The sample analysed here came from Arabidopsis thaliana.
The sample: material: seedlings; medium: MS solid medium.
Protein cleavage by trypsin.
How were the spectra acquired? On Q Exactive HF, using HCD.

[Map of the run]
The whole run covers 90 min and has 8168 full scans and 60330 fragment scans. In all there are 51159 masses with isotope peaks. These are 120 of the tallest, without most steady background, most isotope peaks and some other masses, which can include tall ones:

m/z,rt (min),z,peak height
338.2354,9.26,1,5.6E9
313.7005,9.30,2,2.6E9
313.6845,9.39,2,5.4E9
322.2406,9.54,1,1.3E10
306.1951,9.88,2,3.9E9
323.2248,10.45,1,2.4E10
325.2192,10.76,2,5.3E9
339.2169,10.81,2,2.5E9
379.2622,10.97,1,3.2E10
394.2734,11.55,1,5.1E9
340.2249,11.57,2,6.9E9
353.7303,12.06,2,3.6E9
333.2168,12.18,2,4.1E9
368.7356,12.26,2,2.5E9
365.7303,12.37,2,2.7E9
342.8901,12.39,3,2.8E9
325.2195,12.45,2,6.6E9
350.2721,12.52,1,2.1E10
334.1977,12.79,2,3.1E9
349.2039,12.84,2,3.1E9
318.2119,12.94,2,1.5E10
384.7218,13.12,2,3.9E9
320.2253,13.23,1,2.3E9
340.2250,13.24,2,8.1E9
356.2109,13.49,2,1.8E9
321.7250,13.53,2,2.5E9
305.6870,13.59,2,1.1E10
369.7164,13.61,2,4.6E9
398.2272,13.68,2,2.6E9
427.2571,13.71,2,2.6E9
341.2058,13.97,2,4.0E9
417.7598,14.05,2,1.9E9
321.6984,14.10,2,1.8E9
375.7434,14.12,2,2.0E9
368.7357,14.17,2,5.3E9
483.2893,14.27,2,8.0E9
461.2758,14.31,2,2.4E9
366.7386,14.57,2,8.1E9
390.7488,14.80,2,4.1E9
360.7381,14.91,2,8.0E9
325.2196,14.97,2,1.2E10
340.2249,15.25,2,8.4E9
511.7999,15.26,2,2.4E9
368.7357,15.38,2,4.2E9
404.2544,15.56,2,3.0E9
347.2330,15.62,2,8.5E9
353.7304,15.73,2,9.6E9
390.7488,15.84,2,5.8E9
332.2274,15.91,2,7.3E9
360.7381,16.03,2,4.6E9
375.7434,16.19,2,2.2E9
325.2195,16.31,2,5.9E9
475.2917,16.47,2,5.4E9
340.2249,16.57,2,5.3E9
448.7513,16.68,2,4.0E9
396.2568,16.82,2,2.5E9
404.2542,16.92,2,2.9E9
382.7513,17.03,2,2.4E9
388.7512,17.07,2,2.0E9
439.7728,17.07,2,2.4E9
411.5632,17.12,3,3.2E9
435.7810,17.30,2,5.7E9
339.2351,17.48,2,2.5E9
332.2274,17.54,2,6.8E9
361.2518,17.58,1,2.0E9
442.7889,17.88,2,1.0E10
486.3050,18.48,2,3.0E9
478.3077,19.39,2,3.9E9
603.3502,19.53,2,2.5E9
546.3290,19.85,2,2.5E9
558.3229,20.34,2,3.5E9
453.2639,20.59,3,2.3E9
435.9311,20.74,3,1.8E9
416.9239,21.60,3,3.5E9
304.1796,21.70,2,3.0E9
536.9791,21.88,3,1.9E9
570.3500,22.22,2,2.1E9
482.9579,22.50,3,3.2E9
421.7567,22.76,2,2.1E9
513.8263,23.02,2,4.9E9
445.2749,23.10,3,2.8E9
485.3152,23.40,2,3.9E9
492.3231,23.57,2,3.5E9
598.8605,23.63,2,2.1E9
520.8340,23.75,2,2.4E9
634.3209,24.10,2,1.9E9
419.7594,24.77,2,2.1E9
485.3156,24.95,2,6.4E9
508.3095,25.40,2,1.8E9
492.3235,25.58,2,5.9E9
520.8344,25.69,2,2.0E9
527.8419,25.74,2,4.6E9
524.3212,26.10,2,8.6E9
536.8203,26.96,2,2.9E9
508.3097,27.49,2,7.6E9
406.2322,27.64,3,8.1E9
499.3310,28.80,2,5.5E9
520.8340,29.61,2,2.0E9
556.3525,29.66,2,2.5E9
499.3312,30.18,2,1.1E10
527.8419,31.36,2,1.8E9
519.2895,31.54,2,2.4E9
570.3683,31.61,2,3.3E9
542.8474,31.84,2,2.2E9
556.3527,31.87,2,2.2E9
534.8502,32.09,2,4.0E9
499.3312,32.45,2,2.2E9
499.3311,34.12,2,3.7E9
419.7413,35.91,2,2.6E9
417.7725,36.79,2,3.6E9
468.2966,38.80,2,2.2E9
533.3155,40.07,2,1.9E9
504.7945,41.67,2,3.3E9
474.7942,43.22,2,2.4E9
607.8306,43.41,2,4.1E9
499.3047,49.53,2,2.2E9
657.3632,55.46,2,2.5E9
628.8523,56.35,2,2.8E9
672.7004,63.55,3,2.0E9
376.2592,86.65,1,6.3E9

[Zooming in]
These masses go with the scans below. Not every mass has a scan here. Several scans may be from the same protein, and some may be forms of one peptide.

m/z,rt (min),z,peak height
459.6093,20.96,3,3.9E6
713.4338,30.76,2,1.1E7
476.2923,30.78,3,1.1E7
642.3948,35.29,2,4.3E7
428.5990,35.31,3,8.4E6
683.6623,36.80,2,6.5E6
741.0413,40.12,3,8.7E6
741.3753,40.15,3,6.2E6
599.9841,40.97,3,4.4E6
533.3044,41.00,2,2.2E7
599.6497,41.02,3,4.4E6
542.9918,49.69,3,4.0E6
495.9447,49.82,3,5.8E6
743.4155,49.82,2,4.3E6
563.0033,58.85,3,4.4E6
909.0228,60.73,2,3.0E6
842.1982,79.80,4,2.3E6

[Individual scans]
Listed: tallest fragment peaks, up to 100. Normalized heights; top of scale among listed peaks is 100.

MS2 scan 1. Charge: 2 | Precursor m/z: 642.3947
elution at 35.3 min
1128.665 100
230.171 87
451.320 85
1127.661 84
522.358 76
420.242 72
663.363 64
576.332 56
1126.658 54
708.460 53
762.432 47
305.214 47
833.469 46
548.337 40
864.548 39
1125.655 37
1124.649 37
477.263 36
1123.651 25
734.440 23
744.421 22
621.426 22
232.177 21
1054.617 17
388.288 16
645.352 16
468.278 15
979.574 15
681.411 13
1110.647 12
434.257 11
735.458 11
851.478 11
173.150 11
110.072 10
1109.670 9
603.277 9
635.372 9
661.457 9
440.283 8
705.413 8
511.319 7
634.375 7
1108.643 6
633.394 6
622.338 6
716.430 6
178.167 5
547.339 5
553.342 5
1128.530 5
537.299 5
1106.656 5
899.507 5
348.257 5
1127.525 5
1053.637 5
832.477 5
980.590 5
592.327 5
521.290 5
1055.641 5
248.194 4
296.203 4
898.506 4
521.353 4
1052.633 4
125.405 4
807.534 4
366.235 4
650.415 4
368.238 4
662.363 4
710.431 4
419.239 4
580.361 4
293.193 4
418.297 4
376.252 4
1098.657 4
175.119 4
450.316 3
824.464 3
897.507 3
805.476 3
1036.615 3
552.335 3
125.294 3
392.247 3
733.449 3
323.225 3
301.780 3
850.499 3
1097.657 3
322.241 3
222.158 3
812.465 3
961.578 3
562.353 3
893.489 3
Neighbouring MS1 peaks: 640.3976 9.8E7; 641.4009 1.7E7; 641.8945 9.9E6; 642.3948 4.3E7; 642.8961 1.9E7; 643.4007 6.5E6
Matched peaks:
- 451.320: y1
- 522.358: y2
- 621.426: y3
- 708.460: y4
- 807.534: y5
- 864.548: y6
- 420.242: b1
- 477.263: b2
- 576.332: b3
- 663.363: b4
- 762.432: b5
- 833.469: b6
- 645.352: b4-H2O
- 744.421: b5-H2O
- 392.247: a1
- 548.337: a3
- 635.372: a4
- 734.440: a5
- 805.476: a6
- 633.394: p-H2O 2+
- 305.214: tag ion
First choice: (tmtpro)-DGVSVAK(tmtpro)
Reliability: 99%
Source protein: ER membrane protein complex subunit 1 (AT9943_LOCUS18901, A0A7G2FBW7)

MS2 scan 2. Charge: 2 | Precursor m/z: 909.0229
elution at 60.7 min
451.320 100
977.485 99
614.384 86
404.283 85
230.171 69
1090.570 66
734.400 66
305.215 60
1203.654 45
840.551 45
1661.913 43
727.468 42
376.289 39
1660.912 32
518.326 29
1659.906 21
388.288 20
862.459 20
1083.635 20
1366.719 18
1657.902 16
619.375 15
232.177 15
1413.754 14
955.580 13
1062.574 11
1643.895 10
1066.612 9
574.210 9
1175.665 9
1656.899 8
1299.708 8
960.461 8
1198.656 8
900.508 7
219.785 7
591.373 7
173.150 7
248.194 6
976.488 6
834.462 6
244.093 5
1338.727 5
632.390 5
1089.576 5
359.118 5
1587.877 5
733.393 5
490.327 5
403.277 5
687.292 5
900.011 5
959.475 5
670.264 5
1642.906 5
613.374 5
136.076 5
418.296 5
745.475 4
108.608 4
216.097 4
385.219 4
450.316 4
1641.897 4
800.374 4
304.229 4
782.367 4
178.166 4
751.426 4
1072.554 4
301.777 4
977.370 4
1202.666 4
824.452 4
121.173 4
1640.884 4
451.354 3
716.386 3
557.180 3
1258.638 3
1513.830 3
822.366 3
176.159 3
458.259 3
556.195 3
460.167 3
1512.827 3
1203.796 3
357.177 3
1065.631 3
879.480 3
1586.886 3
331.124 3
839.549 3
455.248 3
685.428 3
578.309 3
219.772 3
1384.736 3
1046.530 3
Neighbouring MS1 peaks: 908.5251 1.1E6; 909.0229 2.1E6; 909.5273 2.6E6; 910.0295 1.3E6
Matched peaks:
- 451.320: y1
- 614.384: y2
- 727.468: y3
- 840.551: y4
- 955.580: y5
- 1083.635: y6
- 1198.656: y7
- 1299.708: y8
- 1413.754: y9
- 404.283: b1
- 518.326: b2
- 619.375: b3
- 734.400: b4
- 862.459: b5
- 977.485: b6
- 1090.570: b7
- 1203.654: b8
- 1366.719: b9
- 1065.631: y6-H2O
- 1066.612: y6-NH3
- 716.386: b4-H2O
- 959.475: b6-H2O
- 960.461: b6-NH3
- 1072.554: b7-H2O
- 376.289: a1
- 490.327: a2
- 591.373: a3
- 834.462: a5
- 1062.574: a7
- 1175.665: a8
- 1338.727: a9
- 900.011: p-H2O 2+
- 900.508: p-NH3 2+
- 216.097: internal NT
- 244.093: internal DQ
- 331.124: internal NTD
- 357.177: internal QDL
- 359.118: internal DQD
- 460.167: internal TDQD
- 136.076: Y immonium
- 305.215: tag ion
First choice: (tmtpro)-VNTDQDLLYK(tmtpro)
Reliability: 99%
Source protein: ER membrane protein complex subunit 1 (AT9943_LOCUS18901, A0A7G2FBW7)

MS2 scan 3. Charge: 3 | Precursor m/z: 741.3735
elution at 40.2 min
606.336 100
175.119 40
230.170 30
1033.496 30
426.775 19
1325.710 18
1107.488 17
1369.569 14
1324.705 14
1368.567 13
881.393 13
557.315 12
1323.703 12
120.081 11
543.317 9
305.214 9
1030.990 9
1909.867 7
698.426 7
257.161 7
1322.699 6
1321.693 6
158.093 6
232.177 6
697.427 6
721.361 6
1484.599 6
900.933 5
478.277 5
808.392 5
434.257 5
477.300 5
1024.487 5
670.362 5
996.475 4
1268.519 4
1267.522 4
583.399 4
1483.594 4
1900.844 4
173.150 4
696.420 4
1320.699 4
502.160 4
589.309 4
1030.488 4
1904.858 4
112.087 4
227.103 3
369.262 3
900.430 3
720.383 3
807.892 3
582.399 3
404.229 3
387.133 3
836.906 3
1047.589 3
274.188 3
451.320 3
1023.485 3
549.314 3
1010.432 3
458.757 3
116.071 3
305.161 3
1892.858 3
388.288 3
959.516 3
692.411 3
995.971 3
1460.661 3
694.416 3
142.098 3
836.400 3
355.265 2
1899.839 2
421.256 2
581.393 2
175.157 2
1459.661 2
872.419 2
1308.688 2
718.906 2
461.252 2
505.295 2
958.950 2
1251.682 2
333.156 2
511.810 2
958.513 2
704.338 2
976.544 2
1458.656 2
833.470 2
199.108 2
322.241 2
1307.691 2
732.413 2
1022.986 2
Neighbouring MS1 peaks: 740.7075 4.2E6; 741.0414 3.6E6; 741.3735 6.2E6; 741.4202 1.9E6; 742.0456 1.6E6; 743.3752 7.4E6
Matched peaks:
- 175.119: y1
- 274.188: y2
- 421.256: y3
- 478.277: y4
- 549.314: y5
- 606.336: y6
- 721.361: y7
- 881.393: y8
- 1010.432: y9
- 1107.488: y10
- 1267.522: y11
- 1368.567: y12
- 1483.594: y13
- 369.262: b1 2+
- 426.775: b2 2+
- 477.300: b3 2+
- 557.315: b4 2+
- 670.362: b6 2+
- 807.892: b8 2+
- 836.400: b9 2+
- 900.430: b11 2+
- 158.093: y1-NH3
- 257.161: y2-NH3
- 404.229: y3-NH3
- 461.252: y4-NH3
- 589.309: y6-NH3
- 704.338: y7-NH3
- 1322.699: b6-NH3
- 199.108: internal PE-CO
- 227.103: internal PE
- 333.156: internal GAGF
- 387.133: internal C(cam)PE
- 502.160: internal PEC(cam)D
- 112.087: R-NH3 immonium
- 120.081: F immonium
- 305.214: tag ion
- 808.392: b8 2+ M+1
- 836.906: b9 2+ M+1
- 900.933: b11 2+ M+1
- 1268.519: y11 M+1
- 1323.703: b6-NH3 M+1
- 1324.705: b6-NH3 M+2
- 1325.710: b6-NH3 M+3
- 1369.569: y12 M+1
- 1484.599: y13 M+1
First choice: (tmtpro)-K(tmtpro)DTC(cam)PEC(cam)DGAGFVR picked at isotope +2
Reliability: 99%
Source protein: Transmembrane protein (AN1_LOCUS21006, A0A654FXJ4)

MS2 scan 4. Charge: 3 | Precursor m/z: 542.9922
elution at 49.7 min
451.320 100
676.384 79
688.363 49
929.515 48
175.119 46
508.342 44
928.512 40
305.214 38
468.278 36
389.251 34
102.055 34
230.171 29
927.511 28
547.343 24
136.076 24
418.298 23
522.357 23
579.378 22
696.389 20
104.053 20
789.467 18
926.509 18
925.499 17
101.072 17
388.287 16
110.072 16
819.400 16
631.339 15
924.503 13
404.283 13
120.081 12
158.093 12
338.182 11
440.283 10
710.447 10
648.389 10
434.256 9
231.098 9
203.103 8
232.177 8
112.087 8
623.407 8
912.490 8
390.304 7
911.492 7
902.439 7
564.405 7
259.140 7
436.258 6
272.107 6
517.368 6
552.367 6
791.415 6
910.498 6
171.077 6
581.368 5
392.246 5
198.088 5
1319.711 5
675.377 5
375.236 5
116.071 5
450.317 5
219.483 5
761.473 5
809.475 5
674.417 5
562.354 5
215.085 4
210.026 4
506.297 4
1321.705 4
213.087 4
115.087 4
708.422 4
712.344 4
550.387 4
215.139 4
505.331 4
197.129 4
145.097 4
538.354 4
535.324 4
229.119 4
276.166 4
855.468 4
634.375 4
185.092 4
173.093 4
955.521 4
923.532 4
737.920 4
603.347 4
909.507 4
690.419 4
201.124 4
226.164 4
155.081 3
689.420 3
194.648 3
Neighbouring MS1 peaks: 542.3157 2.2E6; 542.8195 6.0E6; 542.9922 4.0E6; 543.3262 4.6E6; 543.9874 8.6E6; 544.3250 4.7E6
Matched peaks:
- 451.320: y1
- 226.164: y1 2+
- 522.357: y2
- 623.407: y3
- 418.298: b1
- 547.343: b2
- 676.384: b3
- 789.467: b4
- 505.331: y2-NH3
- 390.304: a1
- 648.389: a3
- 761.473: a4
- 101.072: Q immonium
- 102.055: E immonium
- 305.214: tag ion
First choice: (tmtpro)-IEEIQSTAK(tmtpro)
Reliability: 95%
Source protein: RuvB-like protein 1 (RIN1, Q9FMR9)

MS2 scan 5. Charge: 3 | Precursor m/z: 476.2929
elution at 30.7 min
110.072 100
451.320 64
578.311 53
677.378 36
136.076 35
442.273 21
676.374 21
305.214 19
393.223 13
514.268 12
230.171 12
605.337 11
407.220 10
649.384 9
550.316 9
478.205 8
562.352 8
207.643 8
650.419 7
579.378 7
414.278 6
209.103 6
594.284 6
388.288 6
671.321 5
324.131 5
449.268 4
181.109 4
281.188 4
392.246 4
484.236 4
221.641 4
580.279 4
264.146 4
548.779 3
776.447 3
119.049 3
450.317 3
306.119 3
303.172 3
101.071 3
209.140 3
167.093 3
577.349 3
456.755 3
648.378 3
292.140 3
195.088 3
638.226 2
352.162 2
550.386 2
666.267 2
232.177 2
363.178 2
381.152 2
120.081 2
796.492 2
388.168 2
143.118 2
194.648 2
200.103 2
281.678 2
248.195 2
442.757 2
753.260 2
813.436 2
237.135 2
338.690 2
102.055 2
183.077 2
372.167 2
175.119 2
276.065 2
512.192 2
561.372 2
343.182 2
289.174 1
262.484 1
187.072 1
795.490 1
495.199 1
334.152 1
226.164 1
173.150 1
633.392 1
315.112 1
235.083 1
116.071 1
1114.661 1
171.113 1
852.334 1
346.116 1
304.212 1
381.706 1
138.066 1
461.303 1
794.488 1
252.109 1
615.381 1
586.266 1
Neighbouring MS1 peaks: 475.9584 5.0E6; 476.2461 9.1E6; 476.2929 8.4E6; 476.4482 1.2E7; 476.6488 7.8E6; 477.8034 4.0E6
Matched peaks:
- 451.320: y1
- 226.164: y1 2+
- 579.378: y2
- 650.419: y3
- 392.246: b1
- 449.268: b2
- 578.311: b3
- 677.378: b4
- 776.447: b5
- 561.372: y2-H2O
- 562.352: y2-NH3
- 281.678: y2-NH3 2+
- 633.392: y3-NH3
- 550.316: a3
- 649.384: a4
- 101.071: Q immonium
- 102.055: E immonium
- 305.214: tag ion
First choice: (tmtpro)-SGEVVAQK(tmtpro) picked at isotope +1
Reliability: 99%
Source protein: ER membrane protein complex subunit 1 (AT9943_LOCUS18901, A0A7G2FBW7)

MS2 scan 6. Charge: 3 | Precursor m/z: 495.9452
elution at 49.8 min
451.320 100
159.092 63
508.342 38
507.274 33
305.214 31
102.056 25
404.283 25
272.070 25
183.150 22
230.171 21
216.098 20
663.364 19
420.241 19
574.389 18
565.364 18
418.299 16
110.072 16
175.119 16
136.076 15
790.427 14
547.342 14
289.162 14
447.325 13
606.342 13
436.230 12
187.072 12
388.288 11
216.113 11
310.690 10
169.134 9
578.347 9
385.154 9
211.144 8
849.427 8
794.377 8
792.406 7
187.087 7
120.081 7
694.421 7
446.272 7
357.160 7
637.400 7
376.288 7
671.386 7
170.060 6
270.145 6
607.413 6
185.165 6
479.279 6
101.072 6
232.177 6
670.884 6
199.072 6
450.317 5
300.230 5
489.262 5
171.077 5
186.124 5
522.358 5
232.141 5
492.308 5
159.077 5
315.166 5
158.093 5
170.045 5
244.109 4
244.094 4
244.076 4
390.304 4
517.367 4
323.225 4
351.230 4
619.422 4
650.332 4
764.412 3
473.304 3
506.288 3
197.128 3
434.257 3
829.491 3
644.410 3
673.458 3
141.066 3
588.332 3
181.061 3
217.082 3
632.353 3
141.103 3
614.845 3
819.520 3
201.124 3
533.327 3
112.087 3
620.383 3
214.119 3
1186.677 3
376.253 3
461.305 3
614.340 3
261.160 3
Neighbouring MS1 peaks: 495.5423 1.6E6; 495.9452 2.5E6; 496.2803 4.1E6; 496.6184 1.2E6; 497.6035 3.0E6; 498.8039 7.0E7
Matched peaks:
- 451.320: y1
- 637.400: y2
- 694.421: y3
- 420.241: b1
- 507.274: b2
- 606.342: b3
- 663.364: b4
- 792.406: b5
- 849.427: b6
- 310.690: y2-NH3 2+
- 489.262: b2-H2O
- 588.332: b3-H2O
- 479.279: a2
- 578.347: a3
- 764.412: a5
- 244.094: internal GEG
- 102.056: E immonium
- 159.092: W immonium
- 305.214: tag ion
First choice: (tmtpro)-DSVGEGWK(tmtpro)
Reliability: 98%
Source protein: glucan endo-1,3-beta-D-glucosidase (At5g15870, Q9LFT3)

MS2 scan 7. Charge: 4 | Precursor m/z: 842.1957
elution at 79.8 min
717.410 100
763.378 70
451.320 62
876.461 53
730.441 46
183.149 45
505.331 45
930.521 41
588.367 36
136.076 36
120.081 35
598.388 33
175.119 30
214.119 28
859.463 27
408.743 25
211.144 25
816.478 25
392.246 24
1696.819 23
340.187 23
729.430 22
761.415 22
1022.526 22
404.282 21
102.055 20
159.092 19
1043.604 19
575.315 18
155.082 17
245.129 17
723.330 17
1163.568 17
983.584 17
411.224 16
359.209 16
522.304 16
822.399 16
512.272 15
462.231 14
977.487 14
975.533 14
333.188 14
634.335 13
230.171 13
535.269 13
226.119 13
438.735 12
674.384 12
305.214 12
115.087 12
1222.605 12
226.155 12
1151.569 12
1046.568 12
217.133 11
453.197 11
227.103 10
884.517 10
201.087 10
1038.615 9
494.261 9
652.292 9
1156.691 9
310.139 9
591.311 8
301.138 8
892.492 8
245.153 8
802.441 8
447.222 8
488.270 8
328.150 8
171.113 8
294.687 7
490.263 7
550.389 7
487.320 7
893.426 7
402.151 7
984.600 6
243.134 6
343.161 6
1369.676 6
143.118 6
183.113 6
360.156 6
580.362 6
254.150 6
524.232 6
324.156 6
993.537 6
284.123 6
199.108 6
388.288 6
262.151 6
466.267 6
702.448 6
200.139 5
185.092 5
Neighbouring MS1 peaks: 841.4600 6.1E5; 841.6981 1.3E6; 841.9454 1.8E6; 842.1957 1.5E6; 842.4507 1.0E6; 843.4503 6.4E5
Matched peaks:
- 175.119: y1
- 262.151: y2
- 333.188: y3
- 462.231: y4
- 575.315: y5
- 674.384: y6
- 802.441: y7
- 859.463: y8
- 1022.526: y9
- 1151.569: y10
- 1222.605: y11
- 1369.676: y12
- 1696.819: y15
- 392.246: b1
- 588.367: b3
- 717.410: b4
- 816.478: b5
- 930.521: b6
- 1043.604: b7
- 1156.691: b8
- 310.139: internal TPE-H2O
- 328.150: internal TPE
- 340.187: internal PIE
- 343.161: internal EVN
- 411.224: internal PIEA
- 512.272: internal PIEAT
- 102.055: E immonium
- 120.081: F immonium
- 136.076: Y immonium
- 305.214: tag ion
First choice: (tmtpro)-SPVEVNLIPIEATPETFAEYGQVIEASR picked at isotope +2
Reliability: 99%
Source protein: Ureidoglycolate hydrolase (At2g35810, A0A654EZ82)

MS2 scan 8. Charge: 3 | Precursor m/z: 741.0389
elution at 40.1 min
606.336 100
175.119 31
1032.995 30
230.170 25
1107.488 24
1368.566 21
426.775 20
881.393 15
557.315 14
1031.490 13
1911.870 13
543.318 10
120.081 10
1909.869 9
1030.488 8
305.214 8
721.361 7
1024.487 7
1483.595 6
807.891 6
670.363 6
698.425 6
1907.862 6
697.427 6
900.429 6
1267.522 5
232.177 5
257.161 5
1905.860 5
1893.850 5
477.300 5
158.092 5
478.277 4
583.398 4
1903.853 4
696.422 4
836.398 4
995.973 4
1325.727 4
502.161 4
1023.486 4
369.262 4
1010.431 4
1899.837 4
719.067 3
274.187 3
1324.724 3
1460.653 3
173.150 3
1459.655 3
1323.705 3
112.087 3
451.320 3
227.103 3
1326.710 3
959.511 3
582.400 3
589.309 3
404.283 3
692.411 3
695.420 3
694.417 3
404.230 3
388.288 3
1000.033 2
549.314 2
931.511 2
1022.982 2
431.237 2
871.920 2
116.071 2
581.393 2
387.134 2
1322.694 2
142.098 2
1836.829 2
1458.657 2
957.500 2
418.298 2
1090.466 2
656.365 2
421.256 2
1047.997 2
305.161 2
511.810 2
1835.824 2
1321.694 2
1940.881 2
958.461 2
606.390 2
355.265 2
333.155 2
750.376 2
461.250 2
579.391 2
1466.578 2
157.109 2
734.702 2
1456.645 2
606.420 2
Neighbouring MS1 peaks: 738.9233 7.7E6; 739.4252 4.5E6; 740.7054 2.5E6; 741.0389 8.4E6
Matched peaks:
- 175.119: y1
- 274.187: y2
- 421.256: y3
- 478.277: y4
- 549.314: y5
- 606.336: y6
- 721.361: y7
- 881.393: y8
- 1010.431: y9
- 1107.488: y10
- 1267.522: y11
- 1368.566: y12
- 1483.595: y13
- 369.262: b1 2+
- 426.775: b2 2+
- 477.300: b3 2+
- 557.315: b4 2+
- 670.363: b6 2+
- 750.376: b7 2+
- 807.891: b8 2+
- 836.398: b9 2+
- 871.920: b10 2+
- 900.429: b11 2+
- 157.109: y1-H2O
- 158.092: y1-NH3
- 257.161: y2-NH3
- 404.230: y3-NH3
- 461.250: y4-NH3
- 589.309: y6-NH3
- 1090.466: y10-NH3
- 1466.578: y13-NH3
- 1321.694: b6-H2O
- 1322.694: b6-NH3
- 734.702: p-H2O 3+
- 227.103: internal PE
- 333.155: internal GAGF
- 387.134: internal C(cam)PE
- 502.161: internal PEC(cam)D
- 112.087: R-NH3 immonium
- 120.081: F immonium
- 305.214: tag ion
- 1323.705: b6-NH3 M+1
First choice: (tmtpro)-K(tmtpro)DTC(cam)PEC(cam)DGAGFVR picked at isotope +1
Reliability: 99%
Source protein: Transmembrane protein (AN1_LOCUS21006, A0A654FXJ4)

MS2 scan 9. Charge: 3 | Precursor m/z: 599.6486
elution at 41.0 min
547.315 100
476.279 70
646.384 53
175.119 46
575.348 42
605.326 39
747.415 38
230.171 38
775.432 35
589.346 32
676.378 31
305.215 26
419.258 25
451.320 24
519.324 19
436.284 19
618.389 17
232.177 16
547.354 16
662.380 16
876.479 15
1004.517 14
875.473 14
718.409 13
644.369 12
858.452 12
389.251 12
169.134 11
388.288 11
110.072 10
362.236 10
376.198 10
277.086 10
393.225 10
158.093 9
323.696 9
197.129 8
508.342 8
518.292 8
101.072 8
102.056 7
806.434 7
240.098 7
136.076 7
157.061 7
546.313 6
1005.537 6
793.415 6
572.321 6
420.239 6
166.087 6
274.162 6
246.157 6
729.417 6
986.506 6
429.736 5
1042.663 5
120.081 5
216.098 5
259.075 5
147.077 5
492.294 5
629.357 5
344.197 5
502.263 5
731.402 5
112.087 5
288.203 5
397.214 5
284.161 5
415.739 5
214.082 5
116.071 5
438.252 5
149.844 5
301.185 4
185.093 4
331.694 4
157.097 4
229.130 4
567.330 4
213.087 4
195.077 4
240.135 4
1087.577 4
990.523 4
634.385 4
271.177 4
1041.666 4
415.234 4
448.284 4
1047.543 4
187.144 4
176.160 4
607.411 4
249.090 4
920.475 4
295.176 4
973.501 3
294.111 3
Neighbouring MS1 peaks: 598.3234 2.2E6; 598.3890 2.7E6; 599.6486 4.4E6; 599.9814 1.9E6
Matched peaks:
- 175.119: y1
- 246.157: y2
- 393.225: y3
- 492.294: y4
- 589.346: y5
- 295.176: y5 2+
- 676.378: y6
- 747.415: y7
- 875.473: y8
- 1004.517: y9
- 362.236: b1
- 419.258: b2
- 547.315: b3
- 646.384: b4
- 793.415: b5
- 158.093: y1-NH3
- 229.130: y2-NH3
- 376.198: y3-NH3
- 572.321: y5-NH3
- 858.452: y8-NH3
- 986.506: y9-H2O
- 629.357: b4-NH3
- 729.417: b5-CH4SO
- 519.324: a3
- 618.389: a4
- 284.161: internal SPV
- 344.197: internal PVF
- 415.234: internal PVFA
- 101.072: Q immonium
- 102.056: E immonium
- 112.087: R-NH3 immonium
- 120.081: F immonium
- 305.215: tag ion
First choice: (tmtpro)-GGQVM(ox)EQASPVFAR
Reliability: 99%
Source protein: Methionine--tRNA ligase, chloroplastic/mitochondrial (OVA1, Q9M2T9)
Probably co-isolated: (tmtpro)-GGGVSSGNTGLSETLR (3+), giving y2 288.203, y3 389.251, b3 476.279, y4 518.292, b4 575.348, y5 605.326, b5 662.380, y6 718.409, y7 775.432, b7 806.434, y8 876.479, b8 920.475, y9 990.523, y10 1047.543

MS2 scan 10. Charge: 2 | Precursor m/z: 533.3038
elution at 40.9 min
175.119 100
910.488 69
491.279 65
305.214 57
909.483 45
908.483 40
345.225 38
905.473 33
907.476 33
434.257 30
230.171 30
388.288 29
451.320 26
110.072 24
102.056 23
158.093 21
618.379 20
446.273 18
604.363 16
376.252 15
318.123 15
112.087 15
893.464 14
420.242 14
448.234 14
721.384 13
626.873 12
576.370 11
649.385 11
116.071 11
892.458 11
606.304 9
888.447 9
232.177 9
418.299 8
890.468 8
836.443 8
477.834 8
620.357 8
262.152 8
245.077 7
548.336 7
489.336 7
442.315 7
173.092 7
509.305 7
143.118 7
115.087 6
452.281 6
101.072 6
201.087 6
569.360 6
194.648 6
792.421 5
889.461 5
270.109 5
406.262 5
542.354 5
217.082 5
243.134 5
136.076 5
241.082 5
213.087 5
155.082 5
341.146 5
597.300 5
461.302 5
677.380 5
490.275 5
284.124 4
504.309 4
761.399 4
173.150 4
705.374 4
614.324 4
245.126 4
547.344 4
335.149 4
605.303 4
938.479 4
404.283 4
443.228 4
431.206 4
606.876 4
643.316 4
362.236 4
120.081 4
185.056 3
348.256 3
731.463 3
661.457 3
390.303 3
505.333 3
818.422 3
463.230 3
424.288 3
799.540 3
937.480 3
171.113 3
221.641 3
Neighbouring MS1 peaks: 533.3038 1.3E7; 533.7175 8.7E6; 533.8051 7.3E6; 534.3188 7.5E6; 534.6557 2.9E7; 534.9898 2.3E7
Matched peaks:
- 175.119: y1
- 345.225: y3
- 614.324: y6
- 452.281: b1
- 509.305: b2
- 721.384: b4
- 792.421: b5
- 158.093: y1-NH3
- 443.228: y4-NH3
- 597.300: y6-NH3
- 424.288: a1
- 112.087: R-NH3 immonium
- 120.081: F immonium
- 305.214: tag ion
First choice: (tmtpro)-FGPDAVR
Reliability: 40%
Source protein: Methionine--tRNA ligase, chloroplastic/mitochondrial (OVA1, Q9M2T9), if the peptide is right

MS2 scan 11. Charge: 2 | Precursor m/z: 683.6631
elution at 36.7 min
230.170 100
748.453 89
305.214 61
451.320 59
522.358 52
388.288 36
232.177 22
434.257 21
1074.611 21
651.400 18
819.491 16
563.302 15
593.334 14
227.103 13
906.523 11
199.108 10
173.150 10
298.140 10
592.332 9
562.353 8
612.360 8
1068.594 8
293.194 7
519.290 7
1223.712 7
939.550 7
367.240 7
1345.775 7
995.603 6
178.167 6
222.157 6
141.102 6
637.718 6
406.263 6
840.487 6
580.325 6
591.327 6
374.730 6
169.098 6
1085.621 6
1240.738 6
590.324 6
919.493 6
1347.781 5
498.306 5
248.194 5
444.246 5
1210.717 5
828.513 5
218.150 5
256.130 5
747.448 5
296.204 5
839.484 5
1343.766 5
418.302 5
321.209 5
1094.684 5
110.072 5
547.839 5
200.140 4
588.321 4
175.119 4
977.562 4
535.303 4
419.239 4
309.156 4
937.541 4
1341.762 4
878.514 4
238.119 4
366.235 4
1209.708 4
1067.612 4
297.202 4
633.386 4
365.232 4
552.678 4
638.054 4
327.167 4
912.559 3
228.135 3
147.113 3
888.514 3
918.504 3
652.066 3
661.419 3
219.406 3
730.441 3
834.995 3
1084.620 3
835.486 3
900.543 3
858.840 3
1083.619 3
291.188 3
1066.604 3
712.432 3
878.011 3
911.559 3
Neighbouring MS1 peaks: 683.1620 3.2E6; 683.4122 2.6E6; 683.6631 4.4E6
Matched peaks: none made
First choice: unknown

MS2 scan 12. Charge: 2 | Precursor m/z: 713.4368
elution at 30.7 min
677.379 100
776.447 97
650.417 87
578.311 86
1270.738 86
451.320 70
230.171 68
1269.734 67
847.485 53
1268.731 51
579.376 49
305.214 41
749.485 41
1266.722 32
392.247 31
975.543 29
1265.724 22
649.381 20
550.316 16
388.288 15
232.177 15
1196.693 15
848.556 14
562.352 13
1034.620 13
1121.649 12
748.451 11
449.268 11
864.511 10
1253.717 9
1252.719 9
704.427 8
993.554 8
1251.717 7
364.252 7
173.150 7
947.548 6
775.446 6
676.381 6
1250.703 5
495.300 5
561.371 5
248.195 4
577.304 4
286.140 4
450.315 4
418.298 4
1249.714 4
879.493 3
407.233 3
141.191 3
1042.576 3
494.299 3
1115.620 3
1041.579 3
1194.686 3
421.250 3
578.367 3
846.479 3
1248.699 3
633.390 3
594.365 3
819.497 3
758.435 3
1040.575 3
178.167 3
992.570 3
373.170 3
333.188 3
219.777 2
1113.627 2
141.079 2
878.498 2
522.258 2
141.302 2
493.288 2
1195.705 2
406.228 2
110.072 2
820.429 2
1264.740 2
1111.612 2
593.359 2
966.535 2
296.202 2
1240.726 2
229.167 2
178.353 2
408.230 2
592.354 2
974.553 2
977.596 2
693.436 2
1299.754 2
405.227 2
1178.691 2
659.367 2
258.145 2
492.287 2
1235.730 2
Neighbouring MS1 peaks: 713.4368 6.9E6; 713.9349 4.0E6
Matched peaks:
- 451.320: y1
- 579.376: y2
- 650.417: y3
- 749.485: y4
- 848.556: y5
- 977.596: y6
- 1034.620: y7
- 392.247: b1
- 449.268: b2
- 578.311: b3
- 677.379: b4
- 776.447: b5
- 847.485: b6
- 975.543: b7
- 561.371: y2-H2O
- 562.352: y2-NH3
- 633.390: y3-NH3
- 659.367: b4-H2O
- 758.435: b5-H2O
- 364.252: a1
- 550.316: a3
- 649.381: a4
- 748.451: a5
- 947.548: a7
- 704.427: p-H2O 2+
- 286.140: internal GEV
- 305.214: tag ion
First choice: (tmtpro)-SGEVVAQK(tmtpro)
Reliability: 90%
Source protein: ER membrane protein complex subunit 1 (AT9943_LOCUS18901, A0A7G2FBW7)

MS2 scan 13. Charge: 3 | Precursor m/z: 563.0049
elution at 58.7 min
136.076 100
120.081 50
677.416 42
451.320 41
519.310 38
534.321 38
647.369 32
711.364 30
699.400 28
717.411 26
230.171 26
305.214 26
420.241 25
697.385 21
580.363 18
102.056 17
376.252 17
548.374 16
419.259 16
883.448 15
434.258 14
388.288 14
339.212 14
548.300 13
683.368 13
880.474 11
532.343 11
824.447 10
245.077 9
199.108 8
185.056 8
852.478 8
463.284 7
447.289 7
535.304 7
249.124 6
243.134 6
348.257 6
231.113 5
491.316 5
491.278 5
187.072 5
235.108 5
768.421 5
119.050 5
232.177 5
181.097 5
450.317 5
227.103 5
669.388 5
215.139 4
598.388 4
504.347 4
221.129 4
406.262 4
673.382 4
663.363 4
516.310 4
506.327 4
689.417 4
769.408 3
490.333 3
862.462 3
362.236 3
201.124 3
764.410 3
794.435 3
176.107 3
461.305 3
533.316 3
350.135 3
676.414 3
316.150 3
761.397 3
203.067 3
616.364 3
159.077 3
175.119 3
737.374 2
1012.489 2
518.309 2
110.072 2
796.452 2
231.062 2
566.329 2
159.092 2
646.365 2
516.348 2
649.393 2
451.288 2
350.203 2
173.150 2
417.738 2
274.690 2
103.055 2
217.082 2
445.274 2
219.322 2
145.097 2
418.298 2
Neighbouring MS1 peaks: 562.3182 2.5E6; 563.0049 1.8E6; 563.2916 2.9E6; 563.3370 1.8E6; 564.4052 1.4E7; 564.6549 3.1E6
Matched peaks:
- 451.320: y1
- 548.374: y2
- 274.690: y2 2+
- 677.416: y3
- 339.212: y3 2+
- 434.258: b1
- 548.300: b2
- 647.369: b3
- 406.262: a1
- 102.056: E immonium
- 110.072: H immonium
- 305.214: tag ion
First choice: (tmtpro)-ENVLIHEPK(tmtpro)
Reliability: 30%
Source protein: Sn1-specific diacylglycerol lipase alpha (AXX17_At3g14600, A0A178VMV7), if the peptide is right

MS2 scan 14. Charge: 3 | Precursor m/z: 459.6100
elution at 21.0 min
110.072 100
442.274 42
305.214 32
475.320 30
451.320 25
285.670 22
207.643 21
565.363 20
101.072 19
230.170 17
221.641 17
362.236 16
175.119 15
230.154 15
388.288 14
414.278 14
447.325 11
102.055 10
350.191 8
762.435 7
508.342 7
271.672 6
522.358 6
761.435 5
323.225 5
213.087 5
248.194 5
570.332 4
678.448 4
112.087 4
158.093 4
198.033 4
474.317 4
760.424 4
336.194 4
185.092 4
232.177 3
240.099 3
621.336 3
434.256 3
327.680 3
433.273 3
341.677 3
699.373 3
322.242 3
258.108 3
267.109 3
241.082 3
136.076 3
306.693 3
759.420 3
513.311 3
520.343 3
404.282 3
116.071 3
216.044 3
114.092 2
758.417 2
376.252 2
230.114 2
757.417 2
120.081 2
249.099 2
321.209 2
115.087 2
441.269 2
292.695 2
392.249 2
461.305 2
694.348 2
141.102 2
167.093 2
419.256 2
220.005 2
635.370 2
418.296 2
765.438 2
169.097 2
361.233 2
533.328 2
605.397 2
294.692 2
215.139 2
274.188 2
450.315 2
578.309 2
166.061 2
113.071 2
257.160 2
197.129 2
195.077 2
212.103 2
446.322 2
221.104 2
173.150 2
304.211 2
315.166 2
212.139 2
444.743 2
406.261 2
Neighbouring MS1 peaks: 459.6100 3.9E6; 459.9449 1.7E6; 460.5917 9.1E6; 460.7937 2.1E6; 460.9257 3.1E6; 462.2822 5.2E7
Matched peaks:
- 451.320: y1
- 508.342: y2
- 565.363: y3
- 678.448: y4
- 442.274: b1
- 221.641: b1 2+
- 570.332: b2
- 285.670: b2 2+
- 699.373: b3
- 350.191: b3 2+
- 341.677: b3-NH3 2+
- 414.278: a1
- 230.114: internal QE-CO
- 240.099: internal QE-H2O
- 258.108: internal QE
- 101.072: Q immonium
- 102.055: E immonium
- 110.072: H immonium
- 305.214: tag ion
First choice: (tmtpro)-HQEIGGK(tmtpro)
Reliability: 95%
Source protein: Calmodulin binding protein PICBP (PICBP, A0A1P8BH59)

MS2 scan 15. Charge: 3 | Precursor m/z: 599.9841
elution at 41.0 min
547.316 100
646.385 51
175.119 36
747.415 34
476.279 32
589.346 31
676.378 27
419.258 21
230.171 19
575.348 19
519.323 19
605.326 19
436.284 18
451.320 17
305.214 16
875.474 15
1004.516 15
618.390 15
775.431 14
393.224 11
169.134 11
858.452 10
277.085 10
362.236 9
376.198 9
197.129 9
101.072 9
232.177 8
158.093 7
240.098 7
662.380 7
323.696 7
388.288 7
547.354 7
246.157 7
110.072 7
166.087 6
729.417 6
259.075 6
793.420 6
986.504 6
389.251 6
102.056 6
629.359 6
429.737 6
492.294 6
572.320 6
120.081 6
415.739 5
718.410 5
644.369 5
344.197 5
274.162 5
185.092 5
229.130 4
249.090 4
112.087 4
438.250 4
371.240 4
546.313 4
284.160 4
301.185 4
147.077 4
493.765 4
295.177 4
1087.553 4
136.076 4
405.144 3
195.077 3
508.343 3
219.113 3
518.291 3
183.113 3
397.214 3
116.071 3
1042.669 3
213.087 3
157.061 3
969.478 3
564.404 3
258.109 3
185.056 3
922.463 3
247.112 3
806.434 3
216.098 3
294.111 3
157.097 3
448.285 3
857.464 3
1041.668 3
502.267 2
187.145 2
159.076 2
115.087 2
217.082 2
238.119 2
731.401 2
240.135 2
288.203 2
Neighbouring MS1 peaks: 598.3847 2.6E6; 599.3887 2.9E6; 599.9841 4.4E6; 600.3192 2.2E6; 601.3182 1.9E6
Matched peaks:
- 175.119: y1
- 246.157: y2
- 393.224: y3
- 492.294: y4
- 589.346: y5
- 295.177: y5 2+
- 676.378: y6
- 747.415: y7
- 875.474: y8
- 1004.516: y9
- 362.236: b1
- 419.258: b2
- 547.316: b3
- 646.385: b4
- 793.420: b5
- 922.463: b6
- 158.093: y1-NH3
- 229.130: y2-NH3
- 376.198: y3-NH3
- 572.320: y5-NH3
- 857.464: y8-H2O
- 858.452: y8-NH3
- 986.504: y9-H2O
- 1087.553: y10-CH4SO
- 629.359: b4-NH3
- 729.417: b5-CH4SO
- 519.323: a3
- 618.390: a4
- 157.097: internal SP-CO
- 159.076: internal AS
- 169.134: internal PV-CO
- 185.092: internal SP
- 197.129: internal PV
- 219.113: internal FA
- 240.098: internal EQ-H2O
- 247.112: internal VM(ox)
- 249.090: internal M(ox)E-CO
- 258.109: internal EQ
- 259.075: internal M(ox)E-H2O
- 277.085: internal M(ox)E
- 284.160: internal SPV
- 344.197: internal PVF
- 405.144: internal M(ox)EQ
- 101.072: Q immonium
- 102.056: E immonium
- 112.087: R-NH3 immonium
- 120.081: F immonium
- 305.214: tag ion
First choice: (tmtpro)-GGQVM(ox)EQASPVFAR picked at isotope +1
Reliability: 99%
Source protein: Methionine--tRNA ligase, chloroplastic/mitochondrial (OVA1, Q9M2T9)

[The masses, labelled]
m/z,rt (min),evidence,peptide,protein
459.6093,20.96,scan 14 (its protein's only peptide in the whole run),(tmtpro)-HQEIGGK(tmtpro),PICBP (rests on one peptide)
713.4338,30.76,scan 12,(tmtpro)-SGEVVAQK(tmtpro),ER membrane protein complex subunit 1 (A0A7G2FBW7)
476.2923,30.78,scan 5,(tmtpro)-SGEVVAQK(tmtpro) picked at isotope +1,ER membrane protein complex subunit 1 (A0A7G2FBW7)
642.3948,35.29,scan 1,(tmtpro)-DGVSVAK(tmtpro),ER membrane protein complex subunit 1 (A0A7G2FBW7)
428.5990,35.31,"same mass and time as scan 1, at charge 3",(tmtpro)-DGVSVAK(tmtpro),ER membrane protein complex subunit 1 (A0A7G2FBW7)
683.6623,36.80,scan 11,no label,-
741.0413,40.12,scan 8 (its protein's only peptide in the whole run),(tmtpro)-K(tmtpro)DTC(cam)PEC(cam)DGAGFVR picked at isotope +1,Transmembrane protein (A0A654FXJ4) (rests on one peptide)
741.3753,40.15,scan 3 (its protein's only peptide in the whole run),(tmtpro)-K(tmtpro)DTC(cam)PEC(cam)DGAGFVR picked at isotope +2,Transmembrane protein (A0A654FXJ4) (rests on one peptide)
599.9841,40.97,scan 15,(tmtpro)-GGQVM(ox)EQASPVFAR picked at isotope +1,OVA1
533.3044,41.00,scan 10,(tmtpro)-FGPDAVR (only a guess),"OVA1, if the peptide is right"
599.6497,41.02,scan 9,(tmtpro)-GGQVM(ox)EQASPVFAR,OVA1
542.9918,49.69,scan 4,(tmtpro)-IEEIQSTAK(tmtpro),RIN1
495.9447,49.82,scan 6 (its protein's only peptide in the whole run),(tmtpro)-DSVGEGWK(tmtpro),"glucan endo-1,3-beta-D-glucosidase (Q9LFT3) (rests on one peptide)"
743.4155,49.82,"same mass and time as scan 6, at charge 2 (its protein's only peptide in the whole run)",(tmtpro)-DSVGEGWK(tmtpro),"glucan endo-1,3-beta-D-glucosidase (Q9LFT3) (rests on one peptide)"
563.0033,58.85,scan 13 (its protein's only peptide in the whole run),(tmtpro)-ENVLIHEPK(tmtpro) (only a guess),"Sn1-specific diacylglycerol lipase alpha (A0A178VMV7), if the peptide is right (rests on one peptide)"
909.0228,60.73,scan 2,(tmtpro)-VNTDQDLLYK(tmtpro),ER membrane protein complex subunit 1 (A0A7G2FBW7)
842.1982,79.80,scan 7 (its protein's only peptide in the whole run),(tmtpro)-SPVEVNLIPIEATPETFAEYGQVIEASR picked at isotope +2,Ureidoglycolate hydrolase (A0A654EZ82) (rests on one peptide)

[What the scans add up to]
- Scans 1, 2, 5 and 12: 3 peptides of ER membrane protein complex subunit 1 (AT9943_LOCUS18901, A0A7G2FBW7). These scans cover residues 761-768, 978-984 and 1246-1255 of its 1533 residues.